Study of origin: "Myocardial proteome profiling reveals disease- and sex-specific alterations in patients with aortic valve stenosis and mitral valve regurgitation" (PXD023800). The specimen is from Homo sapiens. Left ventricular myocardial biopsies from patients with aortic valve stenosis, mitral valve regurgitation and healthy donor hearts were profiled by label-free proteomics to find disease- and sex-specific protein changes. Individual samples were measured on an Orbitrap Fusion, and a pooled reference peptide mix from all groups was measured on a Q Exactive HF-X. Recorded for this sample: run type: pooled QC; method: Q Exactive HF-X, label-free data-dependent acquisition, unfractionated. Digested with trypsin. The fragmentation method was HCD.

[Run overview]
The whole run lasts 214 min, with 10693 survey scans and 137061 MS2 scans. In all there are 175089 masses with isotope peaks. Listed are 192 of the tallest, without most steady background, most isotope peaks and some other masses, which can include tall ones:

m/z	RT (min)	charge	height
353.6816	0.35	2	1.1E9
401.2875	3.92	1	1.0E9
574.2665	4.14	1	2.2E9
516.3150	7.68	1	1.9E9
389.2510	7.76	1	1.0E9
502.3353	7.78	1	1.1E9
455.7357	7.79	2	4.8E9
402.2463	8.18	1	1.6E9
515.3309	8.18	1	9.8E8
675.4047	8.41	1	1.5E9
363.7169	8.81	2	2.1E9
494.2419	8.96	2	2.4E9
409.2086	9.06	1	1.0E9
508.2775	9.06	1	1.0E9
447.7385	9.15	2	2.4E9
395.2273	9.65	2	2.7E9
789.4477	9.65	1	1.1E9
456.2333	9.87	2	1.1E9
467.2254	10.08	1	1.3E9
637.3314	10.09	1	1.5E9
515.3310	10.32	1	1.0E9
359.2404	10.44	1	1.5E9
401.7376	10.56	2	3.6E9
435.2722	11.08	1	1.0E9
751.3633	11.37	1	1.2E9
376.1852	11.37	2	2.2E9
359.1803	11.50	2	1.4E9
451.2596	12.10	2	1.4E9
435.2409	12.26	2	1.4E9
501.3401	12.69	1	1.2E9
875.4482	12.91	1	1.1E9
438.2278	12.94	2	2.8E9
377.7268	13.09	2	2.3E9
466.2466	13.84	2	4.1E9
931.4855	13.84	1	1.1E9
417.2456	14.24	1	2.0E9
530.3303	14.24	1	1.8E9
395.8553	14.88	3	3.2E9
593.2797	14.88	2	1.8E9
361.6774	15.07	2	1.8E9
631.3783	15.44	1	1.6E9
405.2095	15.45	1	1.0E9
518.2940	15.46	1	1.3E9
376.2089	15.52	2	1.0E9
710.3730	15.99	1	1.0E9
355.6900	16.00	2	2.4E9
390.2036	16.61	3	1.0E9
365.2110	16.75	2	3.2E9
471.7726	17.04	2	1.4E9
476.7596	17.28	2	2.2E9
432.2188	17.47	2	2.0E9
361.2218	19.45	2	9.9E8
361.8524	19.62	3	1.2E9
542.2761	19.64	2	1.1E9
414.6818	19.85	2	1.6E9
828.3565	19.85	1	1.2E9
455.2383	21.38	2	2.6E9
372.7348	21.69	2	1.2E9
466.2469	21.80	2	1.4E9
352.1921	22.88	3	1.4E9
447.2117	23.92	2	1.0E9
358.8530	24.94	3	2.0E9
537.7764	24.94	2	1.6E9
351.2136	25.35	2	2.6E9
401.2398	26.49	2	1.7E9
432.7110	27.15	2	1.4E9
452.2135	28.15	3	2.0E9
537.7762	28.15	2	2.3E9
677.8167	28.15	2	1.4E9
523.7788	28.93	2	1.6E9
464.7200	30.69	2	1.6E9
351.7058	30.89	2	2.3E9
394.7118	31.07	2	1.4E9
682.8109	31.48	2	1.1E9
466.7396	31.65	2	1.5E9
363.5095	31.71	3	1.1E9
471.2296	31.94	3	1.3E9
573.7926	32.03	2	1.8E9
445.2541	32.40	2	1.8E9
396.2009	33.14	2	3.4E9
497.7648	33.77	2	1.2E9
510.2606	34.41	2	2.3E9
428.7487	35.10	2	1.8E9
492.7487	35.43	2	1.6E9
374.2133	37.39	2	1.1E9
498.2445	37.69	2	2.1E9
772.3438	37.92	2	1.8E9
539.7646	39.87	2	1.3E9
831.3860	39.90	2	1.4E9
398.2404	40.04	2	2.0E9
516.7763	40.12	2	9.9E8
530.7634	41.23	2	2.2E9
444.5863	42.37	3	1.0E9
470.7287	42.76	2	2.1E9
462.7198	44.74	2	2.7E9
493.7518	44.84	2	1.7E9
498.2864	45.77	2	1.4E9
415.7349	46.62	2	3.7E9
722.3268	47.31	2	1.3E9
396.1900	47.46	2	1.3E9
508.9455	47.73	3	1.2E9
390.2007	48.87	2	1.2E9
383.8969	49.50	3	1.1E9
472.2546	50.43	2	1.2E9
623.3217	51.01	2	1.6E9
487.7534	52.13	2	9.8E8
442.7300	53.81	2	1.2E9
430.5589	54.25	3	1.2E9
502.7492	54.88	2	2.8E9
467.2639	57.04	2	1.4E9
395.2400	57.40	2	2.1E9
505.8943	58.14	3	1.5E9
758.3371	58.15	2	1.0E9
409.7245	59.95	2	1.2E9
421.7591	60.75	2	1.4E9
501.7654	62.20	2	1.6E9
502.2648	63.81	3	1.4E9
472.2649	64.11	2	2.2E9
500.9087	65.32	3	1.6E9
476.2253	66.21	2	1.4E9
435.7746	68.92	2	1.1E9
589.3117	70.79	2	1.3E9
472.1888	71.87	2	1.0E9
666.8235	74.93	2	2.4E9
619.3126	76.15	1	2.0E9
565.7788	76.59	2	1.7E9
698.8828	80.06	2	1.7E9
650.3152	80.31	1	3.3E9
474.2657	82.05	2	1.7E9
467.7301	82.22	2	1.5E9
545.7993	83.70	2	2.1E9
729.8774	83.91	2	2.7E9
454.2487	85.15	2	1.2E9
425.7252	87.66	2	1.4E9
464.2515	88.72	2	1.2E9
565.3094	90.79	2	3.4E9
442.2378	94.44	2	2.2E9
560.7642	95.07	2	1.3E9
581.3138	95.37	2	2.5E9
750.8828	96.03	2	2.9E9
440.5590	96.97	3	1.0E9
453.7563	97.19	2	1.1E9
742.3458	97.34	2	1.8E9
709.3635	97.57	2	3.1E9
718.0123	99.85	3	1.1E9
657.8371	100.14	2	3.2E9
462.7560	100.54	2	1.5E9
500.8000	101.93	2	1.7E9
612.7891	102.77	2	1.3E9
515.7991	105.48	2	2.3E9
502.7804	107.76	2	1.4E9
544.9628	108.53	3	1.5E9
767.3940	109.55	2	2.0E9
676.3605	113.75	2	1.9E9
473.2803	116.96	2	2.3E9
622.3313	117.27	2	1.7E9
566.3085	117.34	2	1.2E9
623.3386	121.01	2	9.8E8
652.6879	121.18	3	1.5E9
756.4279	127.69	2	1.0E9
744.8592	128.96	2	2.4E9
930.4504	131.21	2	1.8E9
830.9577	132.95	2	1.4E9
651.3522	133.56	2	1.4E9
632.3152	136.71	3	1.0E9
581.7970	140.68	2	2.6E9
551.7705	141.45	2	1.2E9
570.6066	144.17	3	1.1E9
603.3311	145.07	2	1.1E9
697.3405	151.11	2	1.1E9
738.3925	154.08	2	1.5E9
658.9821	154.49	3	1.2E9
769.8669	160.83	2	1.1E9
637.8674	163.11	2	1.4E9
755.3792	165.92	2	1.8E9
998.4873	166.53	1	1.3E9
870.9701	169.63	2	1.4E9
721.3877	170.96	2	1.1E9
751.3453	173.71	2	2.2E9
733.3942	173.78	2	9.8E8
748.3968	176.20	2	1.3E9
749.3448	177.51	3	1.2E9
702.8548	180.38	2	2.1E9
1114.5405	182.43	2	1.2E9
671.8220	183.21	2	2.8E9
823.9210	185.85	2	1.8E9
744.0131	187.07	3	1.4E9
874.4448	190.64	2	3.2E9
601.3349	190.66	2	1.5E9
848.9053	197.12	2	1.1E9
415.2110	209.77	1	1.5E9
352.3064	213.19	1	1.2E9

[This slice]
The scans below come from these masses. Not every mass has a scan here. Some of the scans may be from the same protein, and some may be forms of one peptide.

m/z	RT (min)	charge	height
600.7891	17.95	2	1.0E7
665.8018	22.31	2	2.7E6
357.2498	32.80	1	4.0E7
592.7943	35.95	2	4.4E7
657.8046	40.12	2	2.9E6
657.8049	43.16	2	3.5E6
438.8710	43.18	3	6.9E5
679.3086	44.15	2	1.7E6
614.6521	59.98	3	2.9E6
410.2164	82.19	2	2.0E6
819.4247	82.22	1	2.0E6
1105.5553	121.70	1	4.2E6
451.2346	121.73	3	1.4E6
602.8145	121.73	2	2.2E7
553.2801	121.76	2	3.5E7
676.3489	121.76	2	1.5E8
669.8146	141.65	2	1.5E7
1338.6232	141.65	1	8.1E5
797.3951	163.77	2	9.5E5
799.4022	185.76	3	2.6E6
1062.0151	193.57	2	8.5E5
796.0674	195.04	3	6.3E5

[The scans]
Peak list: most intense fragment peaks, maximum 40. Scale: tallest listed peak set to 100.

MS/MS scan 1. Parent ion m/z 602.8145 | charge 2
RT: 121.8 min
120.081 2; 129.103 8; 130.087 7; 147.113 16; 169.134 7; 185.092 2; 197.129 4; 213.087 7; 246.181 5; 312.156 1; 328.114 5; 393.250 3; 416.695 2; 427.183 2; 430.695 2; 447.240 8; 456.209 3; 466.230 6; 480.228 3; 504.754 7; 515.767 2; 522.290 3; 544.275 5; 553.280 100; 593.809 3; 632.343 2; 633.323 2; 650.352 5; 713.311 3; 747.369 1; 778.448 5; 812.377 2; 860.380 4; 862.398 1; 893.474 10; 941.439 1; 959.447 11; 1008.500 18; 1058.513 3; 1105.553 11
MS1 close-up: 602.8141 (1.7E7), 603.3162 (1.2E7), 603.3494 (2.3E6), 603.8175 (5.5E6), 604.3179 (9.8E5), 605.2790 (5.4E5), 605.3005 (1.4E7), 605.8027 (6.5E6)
Fragment matches:
- y9++, 553.280
- y8, 1008.500
- y1, 147.113
- b8, 959.447
- y9, 1105.553
- y7, 893.474
- y1-H2O, 129.103
- y7++, 447.240
- y1-NH3, 130.087
- y8++, 504.754
- PD internal, 213.087
- a2, 169.134
- y9-H2O++, 544.275
- y6, 778.448
- y2, 246.181
- y5, 650.352
- PDD internal, 328.114
- b2, 197.129
- y3, 393.250
- b9, 1058.513
- y4, 522.290
- b8++, 480.228
- PDDK internal, 456.209
- PDDKQE internal, 713.311
- prec-H2O++, 593.809
- imm(F), 120.081
- b7, 812.377
- y5-H2O, 632.343
- PD-CO internal, 185.092
- b4, 427.183
- y5-NH3, 633.323
- b3, 312.156
- b8-H2O, 941.439
Best hit: VPDDKQEFVK (near certain, 99%)

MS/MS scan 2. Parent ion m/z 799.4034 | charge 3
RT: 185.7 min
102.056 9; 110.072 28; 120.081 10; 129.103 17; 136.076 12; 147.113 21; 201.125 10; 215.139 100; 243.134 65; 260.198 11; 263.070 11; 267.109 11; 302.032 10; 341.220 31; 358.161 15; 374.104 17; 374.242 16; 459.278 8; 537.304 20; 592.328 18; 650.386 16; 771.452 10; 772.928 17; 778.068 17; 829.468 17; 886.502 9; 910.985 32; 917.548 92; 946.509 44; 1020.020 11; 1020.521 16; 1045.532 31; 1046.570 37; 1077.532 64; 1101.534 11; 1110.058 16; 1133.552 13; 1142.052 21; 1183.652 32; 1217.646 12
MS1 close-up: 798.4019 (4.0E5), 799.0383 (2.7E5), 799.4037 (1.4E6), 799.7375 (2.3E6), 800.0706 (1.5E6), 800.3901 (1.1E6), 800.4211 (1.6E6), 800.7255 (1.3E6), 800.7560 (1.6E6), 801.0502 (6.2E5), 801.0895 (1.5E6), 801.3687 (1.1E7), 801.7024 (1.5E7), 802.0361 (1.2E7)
Fragment matches:
- a2, 215.139
- y8, 917.548
- b2, 243.134
- y18++, 1077.532
- y16++, 946.509
- y10, 1183.652
- y15++, 910.985
- y18-CH4SO++, 1045.532
- imm(H), 110.072
- y1, 147.113
- y19++, 1142.052
- y4, 537.304
- y10++, 592.328
- y14++, 829.468
- y13++, 772.928
- y1-H2O, 129.103
- prec-CH4SO+++, 778.068
- y17++ isotope, 1020.521
- y19-CH4SO++, 1110.058
- y5, 650.386
- y3, 374.242
- b3, 358.161
- y19-NH3++, 1133.552
- imm(Y), 136.076
- y17++, 1020.020
- y2, 260.198
- DM[+15.9949] internal, 263.070
- HE internal, 267.109
- imm(F), 120.081
- imm(E), 102.056
- y8++, 459.278
Best hit: IEDM[+15.9949]AM[+31.9898]LTFLHEPAVLYNLK (very likely, 90%)

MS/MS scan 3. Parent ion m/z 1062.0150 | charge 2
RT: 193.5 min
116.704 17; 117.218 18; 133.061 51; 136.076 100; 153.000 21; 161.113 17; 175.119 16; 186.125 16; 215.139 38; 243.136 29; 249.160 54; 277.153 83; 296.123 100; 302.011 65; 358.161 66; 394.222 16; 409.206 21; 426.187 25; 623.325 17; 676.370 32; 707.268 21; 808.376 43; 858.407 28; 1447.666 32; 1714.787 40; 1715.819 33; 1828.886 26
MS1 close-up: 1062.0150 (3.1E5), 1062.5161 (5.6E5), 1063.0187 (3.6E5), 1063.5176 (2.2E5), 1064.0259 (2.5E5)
Fragment matches:
- y2, 296.123
- imm(Y), 136.076
- LY internal, 277.153
- b3, 358.161
- LY-CO internal, 249.160
- y1, 133.061
- b14++, 808.376
- b15, 1714.787
- a2, 215.139
- y6, 676.370
- b12, 1447.666
- b2, 243.136
- b6, 707.268
- y3, 409.206
Best hit: IEDMAM[+15.9949]LTFLHEPAVLYN (likely, 75%); or IEDM[+15.9949]AMLTFLHEPAVLYN (long shot, 15%)

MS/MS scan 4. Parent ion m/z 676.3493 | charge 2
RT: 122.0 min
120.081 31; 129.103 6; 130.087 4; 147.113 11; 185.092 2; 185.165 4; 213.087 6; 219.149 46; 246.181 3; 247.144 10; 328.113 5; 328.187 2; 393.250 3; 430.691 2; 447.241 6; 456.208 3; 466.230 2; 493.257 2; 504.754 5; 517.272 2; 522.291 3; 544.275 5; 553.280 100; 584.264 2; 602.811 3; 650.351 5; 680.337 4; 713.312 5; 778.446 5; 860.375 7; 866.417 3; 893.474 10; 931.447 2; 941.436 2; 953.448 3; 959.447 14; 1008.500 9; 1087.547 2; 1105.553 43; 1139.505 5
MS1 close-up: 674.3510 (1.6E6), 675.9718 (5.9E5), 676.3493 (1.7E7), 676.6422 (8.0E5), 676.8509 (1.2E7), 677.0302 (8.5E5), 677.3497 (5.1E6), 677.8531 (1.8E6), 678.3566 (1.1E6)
Relative to scan 1, the neutral mass is about 147.07 Da heavier. The two peak together, so the shorter may have broken off the longer in the ion source. Recurring here: that scan's y5, y6, y7, y7++, y8, y8++, y9 and y9++. Shifted by that mass: scan 1's b7 to 959.447 (b8 here).
Fragment matches:
- y9++, 553.280
- a2, 219.149
- y9, 1105.553
- imm(F), 120.081
- b8, 959.447
- y1, 147.113
- y7, 893.474
- b2, 247.144
- y8, 1008.500
- y7++, 447.241
- PD internal, 213.087
- y1-H2O, 129.103
- y6, 778.446
- y5, 650.351
- y8++, 504.754
- y9-H2O++, 544.275
- PDDKQE internal, 713.312
- PDD internal, 328.113
- y1-NH3, 130.087
- y4, 522.291
- PDDK internal, 456.208
- y2, 246.181
- y10++, 602.811
- y3, 393.250
- y9-H2O, 1087.547
- PD-CO internal, 185.092
- PDDKQ internal, 584.264
- b8-H2O, 941.436
- a8, 931.447
Best hit: FVPDDKQEFVK (near certain, 99%)

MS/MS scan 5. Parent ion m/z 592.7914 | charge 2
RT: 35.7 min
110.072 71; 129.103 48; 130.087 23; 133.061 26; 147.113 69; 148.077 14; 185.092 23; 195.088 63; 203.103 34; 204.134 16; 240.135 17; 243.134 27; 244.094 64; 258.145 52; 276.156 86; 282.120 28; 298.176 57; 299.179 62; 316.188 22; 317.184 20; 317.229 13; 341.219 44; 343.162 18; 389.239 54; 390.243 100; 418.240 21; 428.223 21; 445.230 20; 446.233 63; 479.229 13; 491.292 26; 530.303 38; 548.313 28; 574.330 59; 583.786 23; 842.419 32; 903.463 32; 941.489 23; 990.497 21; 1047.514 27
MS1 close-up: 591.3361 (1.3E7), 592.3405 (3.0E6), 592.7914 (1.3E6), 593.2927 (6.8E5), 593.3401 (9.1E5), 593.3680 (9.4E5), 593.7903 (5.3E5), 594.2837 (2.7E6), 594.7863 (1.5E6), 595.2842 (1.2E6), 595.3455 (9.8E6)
Fragment matches:
- y1, 147.113
- b2, 244.094
- y1-H2O, 129.103
- y3, 341.219
- y7, 842.419
- prec-H2O++, 583.786
- y8, 941.489
- y1-NH3, 130.087
- b3, 343.162
Best hit: DQVMQQNPPK (likely, 65%)

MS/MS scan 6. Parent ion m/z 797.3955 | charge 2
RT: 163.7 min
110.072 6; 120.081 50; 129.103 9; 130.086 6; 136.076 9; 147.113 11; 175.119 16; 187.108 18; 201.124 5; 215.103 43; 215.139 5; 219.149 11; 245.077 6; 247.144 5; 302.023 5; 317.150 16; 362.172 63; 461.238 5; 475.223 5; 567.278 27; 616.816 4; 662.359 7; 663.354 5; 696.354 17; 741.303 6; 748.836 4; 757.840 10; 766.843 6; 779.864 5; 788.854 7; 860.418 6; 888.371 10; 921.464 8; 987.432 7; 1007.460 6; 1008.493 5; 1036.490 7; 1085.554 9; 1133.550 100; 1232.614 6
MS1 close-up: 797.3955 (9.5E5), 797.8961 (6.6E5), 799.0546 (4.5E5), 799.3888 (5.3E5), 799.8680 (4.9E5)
Fragment matches:
- y9, 1133.550
- b3, 362.172
- imm(F), 120.081
- b2, 215.103
- y9++, 567.278
- a2, 187.108
- VF-CO internal, 219.149
- y1, 147.113
- y1-H2O, 129.103
- y7, 921.464
- y8, 1036.490
- y10, 1232.614
- y1-NH3, 130.086
- PDDK[+27.9949]QE internal, 741.303
- VF internal, 247.144
- b4, 461.238
- y10++, 616.816
Best hit: DVFVPDDK[+27.9949]QEFVK (very likely, 85%)

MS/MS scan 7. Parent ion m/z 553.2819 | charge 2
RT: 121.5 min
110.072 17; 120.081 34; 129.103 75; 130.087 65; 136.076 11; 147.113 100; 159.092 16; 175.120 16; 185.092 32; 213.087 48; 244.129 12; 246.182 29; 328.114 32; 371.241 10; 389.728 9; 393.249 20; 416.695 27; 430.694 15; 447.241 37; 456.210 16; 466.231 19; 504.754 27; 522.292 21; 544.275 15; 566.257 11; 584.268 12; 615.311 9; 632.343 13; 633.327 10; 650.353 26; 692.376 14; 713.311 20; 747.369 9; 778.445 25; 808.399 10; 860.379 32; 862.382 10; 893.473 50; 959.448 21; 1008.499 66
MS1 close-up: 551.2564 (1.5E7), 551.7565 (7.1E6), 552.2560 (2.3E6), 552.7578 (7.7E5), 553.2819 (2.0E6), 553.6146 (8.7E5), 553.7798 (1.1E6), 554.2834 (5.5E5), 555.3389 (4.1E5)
Relative to scan 1, the neutral mass is about 99.07 Da lighter. The two peak together, so the shorter may have broken off the longer in the ion source. The peaks in common include scan 1's y3, y4, y5, y6, y7, y7++, y8 and y8++. Shifted by that mass, divided by the ion's charge: scan 1's b3 to 213.087 (b2 here), b4 to 328.114 (b3 here), b7 to 713.311 (b6 here), b8 to 860.379 (b7 here), b8++ to 430.694 (b7++ here).
Fragment matches:
- y1, 147.113
- y1-H2O, 129.103
- y8, 1008.499
- y1-NH3, 130.087
- y7, 893.473
- b2, 213.087
- y7++, 447.241
- imm(F), 120.081
- b3, 328.114
- a2, 185.092
- b7, 860.379
- y2, 246.182
- y8++, 504.754
- y5, 650.353
- y6, 778.445
- b8, 959.448
- y4, 522.292
- b6, 713.311
- y3, 393.249
- b4, 456.210
- b7++, 430.694
- prec-H2O++, 544.275
- y5-H2O, 632.343
- b5, 584.268
- DK internal, 244.129
- b5-H2O, 566.257
- y5-NH3, 633.327
- y6++, 389.728
Best hit: PDDKQEFVK (near certain, 99%)

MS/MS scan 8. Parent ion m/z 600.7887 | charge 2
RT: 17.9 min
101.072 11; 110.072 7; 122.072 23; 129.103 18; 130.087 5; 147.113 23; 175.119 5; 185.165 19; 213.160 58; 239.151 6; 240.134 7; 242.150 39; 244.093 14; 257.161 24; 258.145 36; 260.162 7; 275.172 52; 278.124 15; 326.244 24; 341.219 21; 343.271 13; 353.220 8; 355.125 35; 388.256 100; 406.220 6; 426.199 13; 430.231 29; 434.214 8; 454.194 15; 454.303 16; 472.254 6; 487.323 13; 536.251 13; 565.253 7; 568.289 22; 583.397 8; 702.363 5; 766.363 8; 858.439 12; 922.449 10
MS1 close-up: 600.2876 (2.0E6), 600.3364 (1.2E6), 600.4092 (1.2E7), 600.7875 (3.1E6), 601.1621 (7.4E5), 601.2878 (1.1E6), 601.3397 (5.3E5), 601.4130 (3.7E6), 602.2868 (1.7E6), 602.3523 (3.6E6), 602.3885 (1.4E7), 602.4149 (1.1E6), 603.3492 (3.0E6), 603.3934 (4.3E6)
Fragment matches:
- y1, 147.113
- y3, 341.219
- y1-H2O, 129.103
- b2, 244.093
- b4-CH4SO, 426.199
- imm(Q), 101.072
- y1-NH3, 130.087
Best hit: DQVM[+15.9949]QQNPPK (long shot, 30%)

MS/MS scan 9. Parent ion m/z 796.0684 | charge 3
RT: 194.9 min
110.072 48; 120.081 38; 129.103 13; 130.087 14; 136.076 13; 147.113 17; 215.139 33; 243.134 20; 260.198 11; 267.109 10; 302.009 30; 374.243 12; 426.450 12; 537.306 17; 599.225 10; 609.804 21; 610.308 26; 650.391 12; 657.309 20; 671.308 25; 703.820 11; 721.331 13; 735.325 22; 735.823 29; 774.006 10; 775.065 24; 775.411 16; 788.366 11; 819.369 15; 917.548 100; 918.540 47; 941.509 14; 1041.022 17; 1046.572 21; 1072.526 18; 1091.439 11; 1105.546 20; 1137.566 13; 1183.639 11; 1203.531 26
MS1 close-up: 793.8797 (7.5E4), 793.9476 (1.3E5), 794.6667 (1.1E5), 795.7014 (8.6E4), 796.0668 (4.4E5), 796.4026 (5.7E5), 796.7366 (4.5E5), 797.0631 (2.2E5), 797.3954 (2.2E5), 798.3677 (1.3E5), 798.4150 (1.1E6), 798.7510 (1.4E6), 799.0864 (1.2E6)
Fragment matches:
- y8, 917.548
- imm(H), 110.072
- imm(F), 120.081
- a2, 215.139
- b12++ isotope, 735.823
- b10, 1203.531
- b12++, 735.325
- y9, 1046.572
- b2, 243.134
- y18++, 1072.526
- y1, 147.113
- y4, 537.306
- b14++, 819.369
- y1-NH3, 130.087
- imm(Y), 136.076
- y1-H2O, 129.103
- y5, 650.391
- y3, 374.243
- y10, 1183.639
- y2, 260.198
- HE internal, 267.109
Best hit: IEDMAM[+15.9949]LTFLHEPAVLYNLK + a sodium ion in place of a proton (+21.982 Da) (site open) (toss-up, 45%); or IEDM[+15.9949]AMLTFLHEPAVLYNLK with a sodium ion in place of a proton (+21.982 Da); the site is not settled (toss-up, 45%)

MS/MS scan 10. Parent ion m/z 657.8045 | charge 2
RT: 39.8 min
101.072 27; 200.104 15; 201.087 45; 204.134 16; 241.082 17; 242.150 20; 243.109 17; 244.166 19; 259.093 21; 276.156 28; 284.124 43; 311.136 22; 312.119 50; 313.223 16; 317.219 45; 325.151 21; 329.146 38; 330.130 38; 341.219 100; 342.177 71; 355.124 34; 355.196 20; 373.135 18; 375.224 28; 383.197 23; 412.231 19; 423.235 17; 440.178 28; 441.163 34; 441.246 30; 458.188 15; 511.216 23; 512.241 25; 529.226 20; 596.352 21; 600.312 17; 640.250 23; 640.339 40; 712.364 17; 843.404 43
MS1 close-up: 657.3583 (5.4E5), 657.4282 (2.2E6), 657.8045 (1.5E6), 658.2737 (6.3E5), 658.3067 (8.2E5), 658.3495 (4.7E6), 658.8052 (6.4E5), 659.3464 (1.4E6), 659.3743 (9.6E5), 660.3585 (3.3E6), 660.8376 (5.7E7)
Fragment matches:
- y3, 341.219
- y7, 843.404
- b3-H2O, 355.124
- imm(Q), 101.072
- y2, 244.166
- b3, 373.135
- y6, 712.364
Best hit: EDQVMQQN[+0.9840]PPK (toss-up, 55%); or EDQVMQ[+0.9840]QNPPK (long shot, 30%); or EDQVMQQ[+0.9840]NPPK (long shot, 15%)

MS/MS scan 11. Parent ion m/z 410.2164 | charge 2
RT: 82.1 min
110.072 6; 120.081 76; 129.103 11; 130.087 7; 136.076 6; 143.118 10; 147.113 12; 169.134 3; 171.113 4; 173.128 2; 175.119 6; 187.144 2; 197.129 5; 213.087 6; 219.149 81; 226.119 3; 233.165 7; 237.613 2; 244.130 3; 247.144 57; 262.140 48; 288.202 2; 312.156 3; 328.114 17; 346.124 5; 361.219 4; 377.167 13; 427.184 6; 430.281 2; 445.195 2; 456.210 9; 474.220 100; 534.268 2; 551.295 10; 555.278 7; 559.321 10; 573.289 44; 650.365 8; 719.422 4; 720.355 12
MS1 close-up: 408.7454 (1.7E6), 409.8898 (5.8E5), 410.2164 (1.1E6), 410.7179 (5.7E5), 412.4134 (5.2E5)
Fragment matches:
- y4, 474.220
- a2, 219.149
- imm(F), 120.081
- b2, 247.144
- y2, 262.140
- y5, 573.289
- PDD internal, 328.114
- y3, 377.167
- y6, 720.355
- y1, 147.113
- y1-H2O, 129.103
- y4-H2O, 456.210
- y1-NH3, 130.087
- y5-H2O, 555.278
- PD internal, 213.087
- VPDD internal, 427.184
- VP internal, 197.129
- VP-CO internal, 169.134
- y2-H2O, 244.130
- VPD internal, 312.156
- y4++, 237.613
Best hit: VFVPDDK (near certain, 99%)

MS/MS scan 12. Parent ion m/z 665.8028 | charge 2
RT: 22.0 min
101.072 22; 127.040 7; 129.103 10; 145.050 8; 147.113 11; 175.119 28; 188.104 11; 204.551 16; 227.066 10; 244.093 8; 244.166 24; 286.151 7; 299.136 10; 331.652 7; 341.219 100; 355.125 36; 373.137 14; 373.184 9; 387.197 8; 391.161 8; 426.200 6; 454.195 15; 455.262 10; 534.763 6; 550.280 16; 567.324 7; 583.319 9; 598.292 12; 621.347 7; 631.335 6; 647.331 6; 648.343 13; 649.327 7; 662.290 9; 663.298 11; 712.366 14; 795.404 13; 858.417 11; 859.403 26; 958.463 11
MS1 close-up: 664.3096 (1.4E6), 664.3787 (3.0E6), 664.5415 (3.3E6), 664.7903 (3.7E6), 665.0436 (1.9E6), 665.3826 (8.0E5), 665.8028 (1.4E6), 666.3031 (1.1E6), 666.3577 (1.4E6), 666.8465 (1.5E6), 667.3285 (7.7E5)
Fragment matches:
- y3, 341.219
- b3-H2O, 355.125
- y7, 859.403
- y2, 244.166
- imm(Q), 101.072
- b4-H2O, 454.195
- b3, 373.137
- y6, 712.366
- y7-CH4SO, 795.404
- y8, 958.463
- y1, 147.113
- y1-H2O, 129.103
- b2-H2O, 227.066
- y4, 455.262
- y5, 583.319
- DQ internal, 244.093
Best hit: EDQVM[+15.9949]Q[+0.9840]QNPPK (very likely, 90%); or EDQVM[+15.9949]QQ[+0.9840]NPPK (long shot, 5%)

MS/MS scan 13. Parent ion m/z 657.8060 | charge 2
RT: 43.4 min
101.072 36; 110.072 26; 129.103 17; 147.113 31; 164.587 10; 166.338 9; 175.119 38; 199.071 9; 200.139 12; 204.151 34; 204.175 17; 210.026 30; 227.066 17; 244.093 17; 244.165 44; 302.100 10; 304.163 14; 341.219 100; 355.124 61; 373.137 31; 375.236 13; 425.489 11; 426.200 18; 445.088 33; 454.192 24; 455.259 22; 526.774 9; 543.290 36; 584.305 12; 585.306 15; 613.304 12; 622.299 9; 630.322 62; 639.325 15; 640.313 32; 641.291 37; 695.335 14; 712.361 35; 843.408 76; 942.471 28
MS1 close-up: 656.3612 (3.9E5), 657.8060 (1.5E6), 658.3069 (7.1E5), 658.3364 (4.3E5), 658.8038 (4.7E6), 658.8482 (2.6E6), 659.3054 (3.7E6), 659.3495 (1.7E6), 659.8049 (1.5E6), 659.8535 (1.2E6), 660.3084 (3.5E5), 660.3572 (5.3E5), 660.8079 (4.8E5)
Compared with scan 12, this peptide measures about 15.99 Da lighter. Recurring here: scan 12's b3, y1, y2, y3, y4 and y6. Shifted by that mass: that scan's y7 to 843.408, y8 to 942.471.
Fragment matches:
- y3, 341.219
- y7, 843.408
- b3-H2O, 355.124
- y2, 244.165
- imm(Q), 101.072
- y6, 712.361
- b3, 373.137
- y1, 147.113
- y8, 942.471
- b4-H2O, 454.192
- y4, 455.259
- b2-H2O, 227.066
- DQ internal, 244.093
- y1-H2O, 129.103
- y6-NH3, 695.335
- y5, 584.305
Best hit: EDQVMQQ[+0.9840]NPPK (very likely, 90%); or EDQVMQQN[+0.9840]PPK (long shot, 10%)

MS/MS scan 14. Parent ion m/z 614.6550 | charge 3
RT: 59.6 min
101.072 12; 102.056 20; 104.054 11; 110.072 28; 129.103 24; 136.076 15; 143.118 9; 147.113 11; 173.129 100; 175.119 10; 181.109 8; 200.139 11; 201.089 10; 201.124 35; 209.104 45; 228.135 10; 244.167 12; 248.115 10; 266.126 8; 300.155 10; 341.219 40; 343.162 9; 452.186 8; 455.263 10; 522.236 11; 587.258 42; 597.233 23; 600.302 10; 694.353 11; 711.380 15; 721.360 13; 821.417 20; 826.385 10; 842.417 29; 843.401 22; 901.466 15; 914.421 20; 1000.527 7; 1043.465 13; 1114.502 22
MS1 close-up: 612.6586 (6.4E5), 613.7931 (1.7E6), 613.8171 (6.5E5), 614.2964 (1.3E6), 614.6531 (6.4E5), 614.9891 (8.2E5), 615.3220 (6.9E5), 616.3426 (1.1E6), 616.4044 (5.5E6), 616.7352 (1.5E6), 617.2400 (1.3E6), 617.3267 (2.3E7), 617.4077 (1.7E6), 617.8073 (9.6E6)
Compared with scan 13, this peptide measures about 527.35 Da heavier. Shared peaks include scan 13's y1, y2, y3 and y4.
Fragment matches:
- a2, 173.129
- y3, 341.219
- b2, 201.124
- y7, 842.417
- y1-H2O, 129.103
- y14++, 821.417
- imm(E), 102.056
- b8, 901.466
- y6, 711.380
- y12++, 721.360
- y2, 244.167
- imm(Q), 101.072
- b12++, 694.353
- imm(M), 104.054
- y1, 147.113
- y4++, 228.135
- y4, 455.263
- DQV internal, 343.162
- b9, 1000.527
Best hit: TVTVKEDQVMQQNPPK (near certain, 99%)

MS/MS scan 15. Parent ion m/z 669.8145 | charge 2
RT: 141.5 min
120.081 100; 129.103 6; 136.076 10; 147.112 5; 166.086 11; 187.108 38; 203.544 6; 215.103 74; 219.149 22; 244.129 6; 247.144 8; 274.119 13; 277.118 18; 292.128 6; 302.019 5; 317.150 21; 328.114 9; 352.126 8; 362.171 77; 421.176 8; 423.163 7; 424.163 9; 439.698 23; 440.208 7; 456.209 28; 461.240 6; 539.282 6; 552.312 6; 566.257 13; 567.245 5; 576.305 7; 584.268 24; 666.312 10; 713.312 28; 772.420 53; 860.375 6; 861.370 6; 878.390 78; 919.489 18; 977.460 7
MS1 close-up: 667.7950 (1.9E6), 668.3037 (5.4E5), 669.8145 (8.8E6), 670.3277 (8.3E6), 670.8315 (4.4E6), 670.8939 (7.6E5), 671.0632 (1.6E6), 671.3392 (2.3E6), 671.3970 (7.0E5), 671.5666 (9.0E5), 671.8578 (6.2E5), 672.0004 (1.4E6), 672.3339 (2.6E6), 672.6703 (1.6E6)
Relative to scan 6, this peptide measures about 255.16 Da lighter. Recurring here: that scan's b2, b3 and b4. Moved by the same mass, divided by the ion's charge: scan 6's y7 to 666.312 (y5 here), y9 to 878.390 (y7 here), y9++ to 439.698 (y7++ here), y10 to 977.460 (y8 here).
Fragment matches:
- imm(F), 120.081
- y7, 878.390
- b3, 362.171
- b2, 215.103
- a2, 187.108
- PDDKQE internal, 713.312
- PDDK internal, 456.209
- PDDKQ internal, 584.268
- y7++, 439.698
- VF-CO internal, 219.149
- y2-H2O, 277.118
- y1, 166.086
- y5, 666.312
- PDD internal, 328.114
- VF internal, 247.144
- y8, 977.460
- y7-NH3, 861.370
- b4, 461.240
- DK internal, 244.129
- y7-H2O, 860.375
Best hit: DVFVPDDKQEF (near certain, 99%)

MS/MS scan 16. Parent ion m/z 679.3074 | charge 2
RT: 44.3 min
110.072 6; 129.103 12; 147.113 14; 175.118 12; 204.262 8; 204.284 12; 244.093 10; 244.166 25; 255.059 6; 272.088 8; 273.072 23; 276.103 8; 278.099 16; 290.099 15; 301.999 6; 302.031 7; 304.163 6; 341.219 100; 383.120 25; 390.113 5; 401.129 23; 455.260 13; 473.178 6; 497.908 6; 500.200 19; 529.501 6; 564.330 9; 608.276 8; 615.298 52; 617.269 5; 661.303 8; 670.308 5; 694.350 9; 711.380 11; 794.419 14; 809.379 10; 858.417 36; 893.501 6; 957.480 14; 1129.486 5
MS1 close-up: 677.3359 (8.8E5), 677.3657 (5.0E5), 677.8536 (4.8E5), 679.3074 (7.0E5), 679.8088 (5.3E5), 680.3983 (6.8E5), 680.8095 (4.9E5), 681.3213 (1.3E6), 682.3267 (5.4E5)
Compared with scan 12, this peptide measures about 27.01 Da heavier. Recurring here: that scan's y1, y2, y3 and y4.
Fragment matches:
- y3, 341.219
- y7, 858.417
- b3-H2O, 383.120
- y2, 244.166
- b2, 273.072
- b3, 401.129
- b4, 500.200
- y1, 147.113
- y8, 957.480
- y7-CH4SO, 794.419
- y4, 455.260
- y1-H2O, 129.103
- y6, 711.380
- DQ internal, 244.093
- y6-NH3, 694.350
- M[+15.9949]Q internal, 276.103
- b2-H2O, 255.059
- prec-H2O++, 670.308
Best hit: [+27.9949]-EDQVM[+15.9949]QQNPPK (likely, 80%)

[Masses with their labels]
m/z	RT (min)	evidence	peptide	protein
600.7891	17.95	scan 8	DQVM[+15.9949]QQNPPK (only a guess)	MYH7, if the peptide is right
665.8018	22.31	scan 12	EDQVM[+15.9949]Q[+0.9840]QNPPK (site uncertain)	MYH7
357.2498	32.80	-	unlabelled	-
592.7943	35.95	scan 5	DQVMQQNPPK (uncertain)	MYH7, if the peptide is right
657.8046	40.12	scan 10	EDQVMQQN[+0.9840]PPK (site uncertain)	MYH7
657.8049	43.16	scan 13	EDQVMQQ[+0.9840]NPPK (site uncertain)	MYH7
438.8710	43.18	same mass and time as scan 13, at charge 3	EDQVMQQ[+0.9840]NPPK (site uncertain)	MYH7
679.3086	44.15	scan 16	[+27.9949]-EDQVM[+15.9949]QQNPPK (uncertain)	MYH7, if the peptide is right
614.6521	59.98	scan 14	TVTVKEDQVMQQNPPK	MYH7
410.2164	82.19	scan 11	VFVPDDK	MYH7
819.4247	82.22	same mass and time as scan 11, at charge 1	VFVPDDK	MYH7
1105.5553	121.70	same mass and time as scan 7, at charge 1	PDDKQEFVK	MYH7
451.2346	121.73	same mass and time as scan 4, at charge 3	FVPDDKQEFVK	MYH7
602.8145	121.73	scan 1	VPDDKQEFVK	MYH7
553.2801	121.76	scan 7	PDDKQEFVK	MYH7
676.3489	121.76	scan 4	FVPDDKQEFVK	MYH7
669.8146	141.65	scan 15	DVFVPDDKQEF	MYH7
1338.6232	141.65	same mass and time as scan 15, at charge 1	DVFVPDDKQEF	MYH7
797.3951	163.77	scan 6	DVFVPDDK[+27.9949]QEFVK	MYH7
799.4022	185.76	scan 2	IEDM[+15.9949]AM[+31.9898]LTFLHEPAVLYNLK	MYH7
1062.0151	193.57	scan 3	IEDMAM[+15.9949]LTFLHEPAVLYN (site uncertain)	MYH7
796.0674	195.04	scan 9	IEDMAM[+15.9949]LTFLHEPAVLYNLK, carrying a sodium ion in place of a proton (+21.982 Da) at an undetermined site (site uncertain)	MYH7

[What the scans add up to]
- Scans 1, 2, 3, 4, 6, 7, 9, 10, 11, 12, 13, 14 and 15: 10 peptides of Myosin-7 (MYH7, P12883). These scans cover residues 36-48, 68-83 and 87-106 of its 1935 residues. Scans 5, 8 and 16 may belong here too.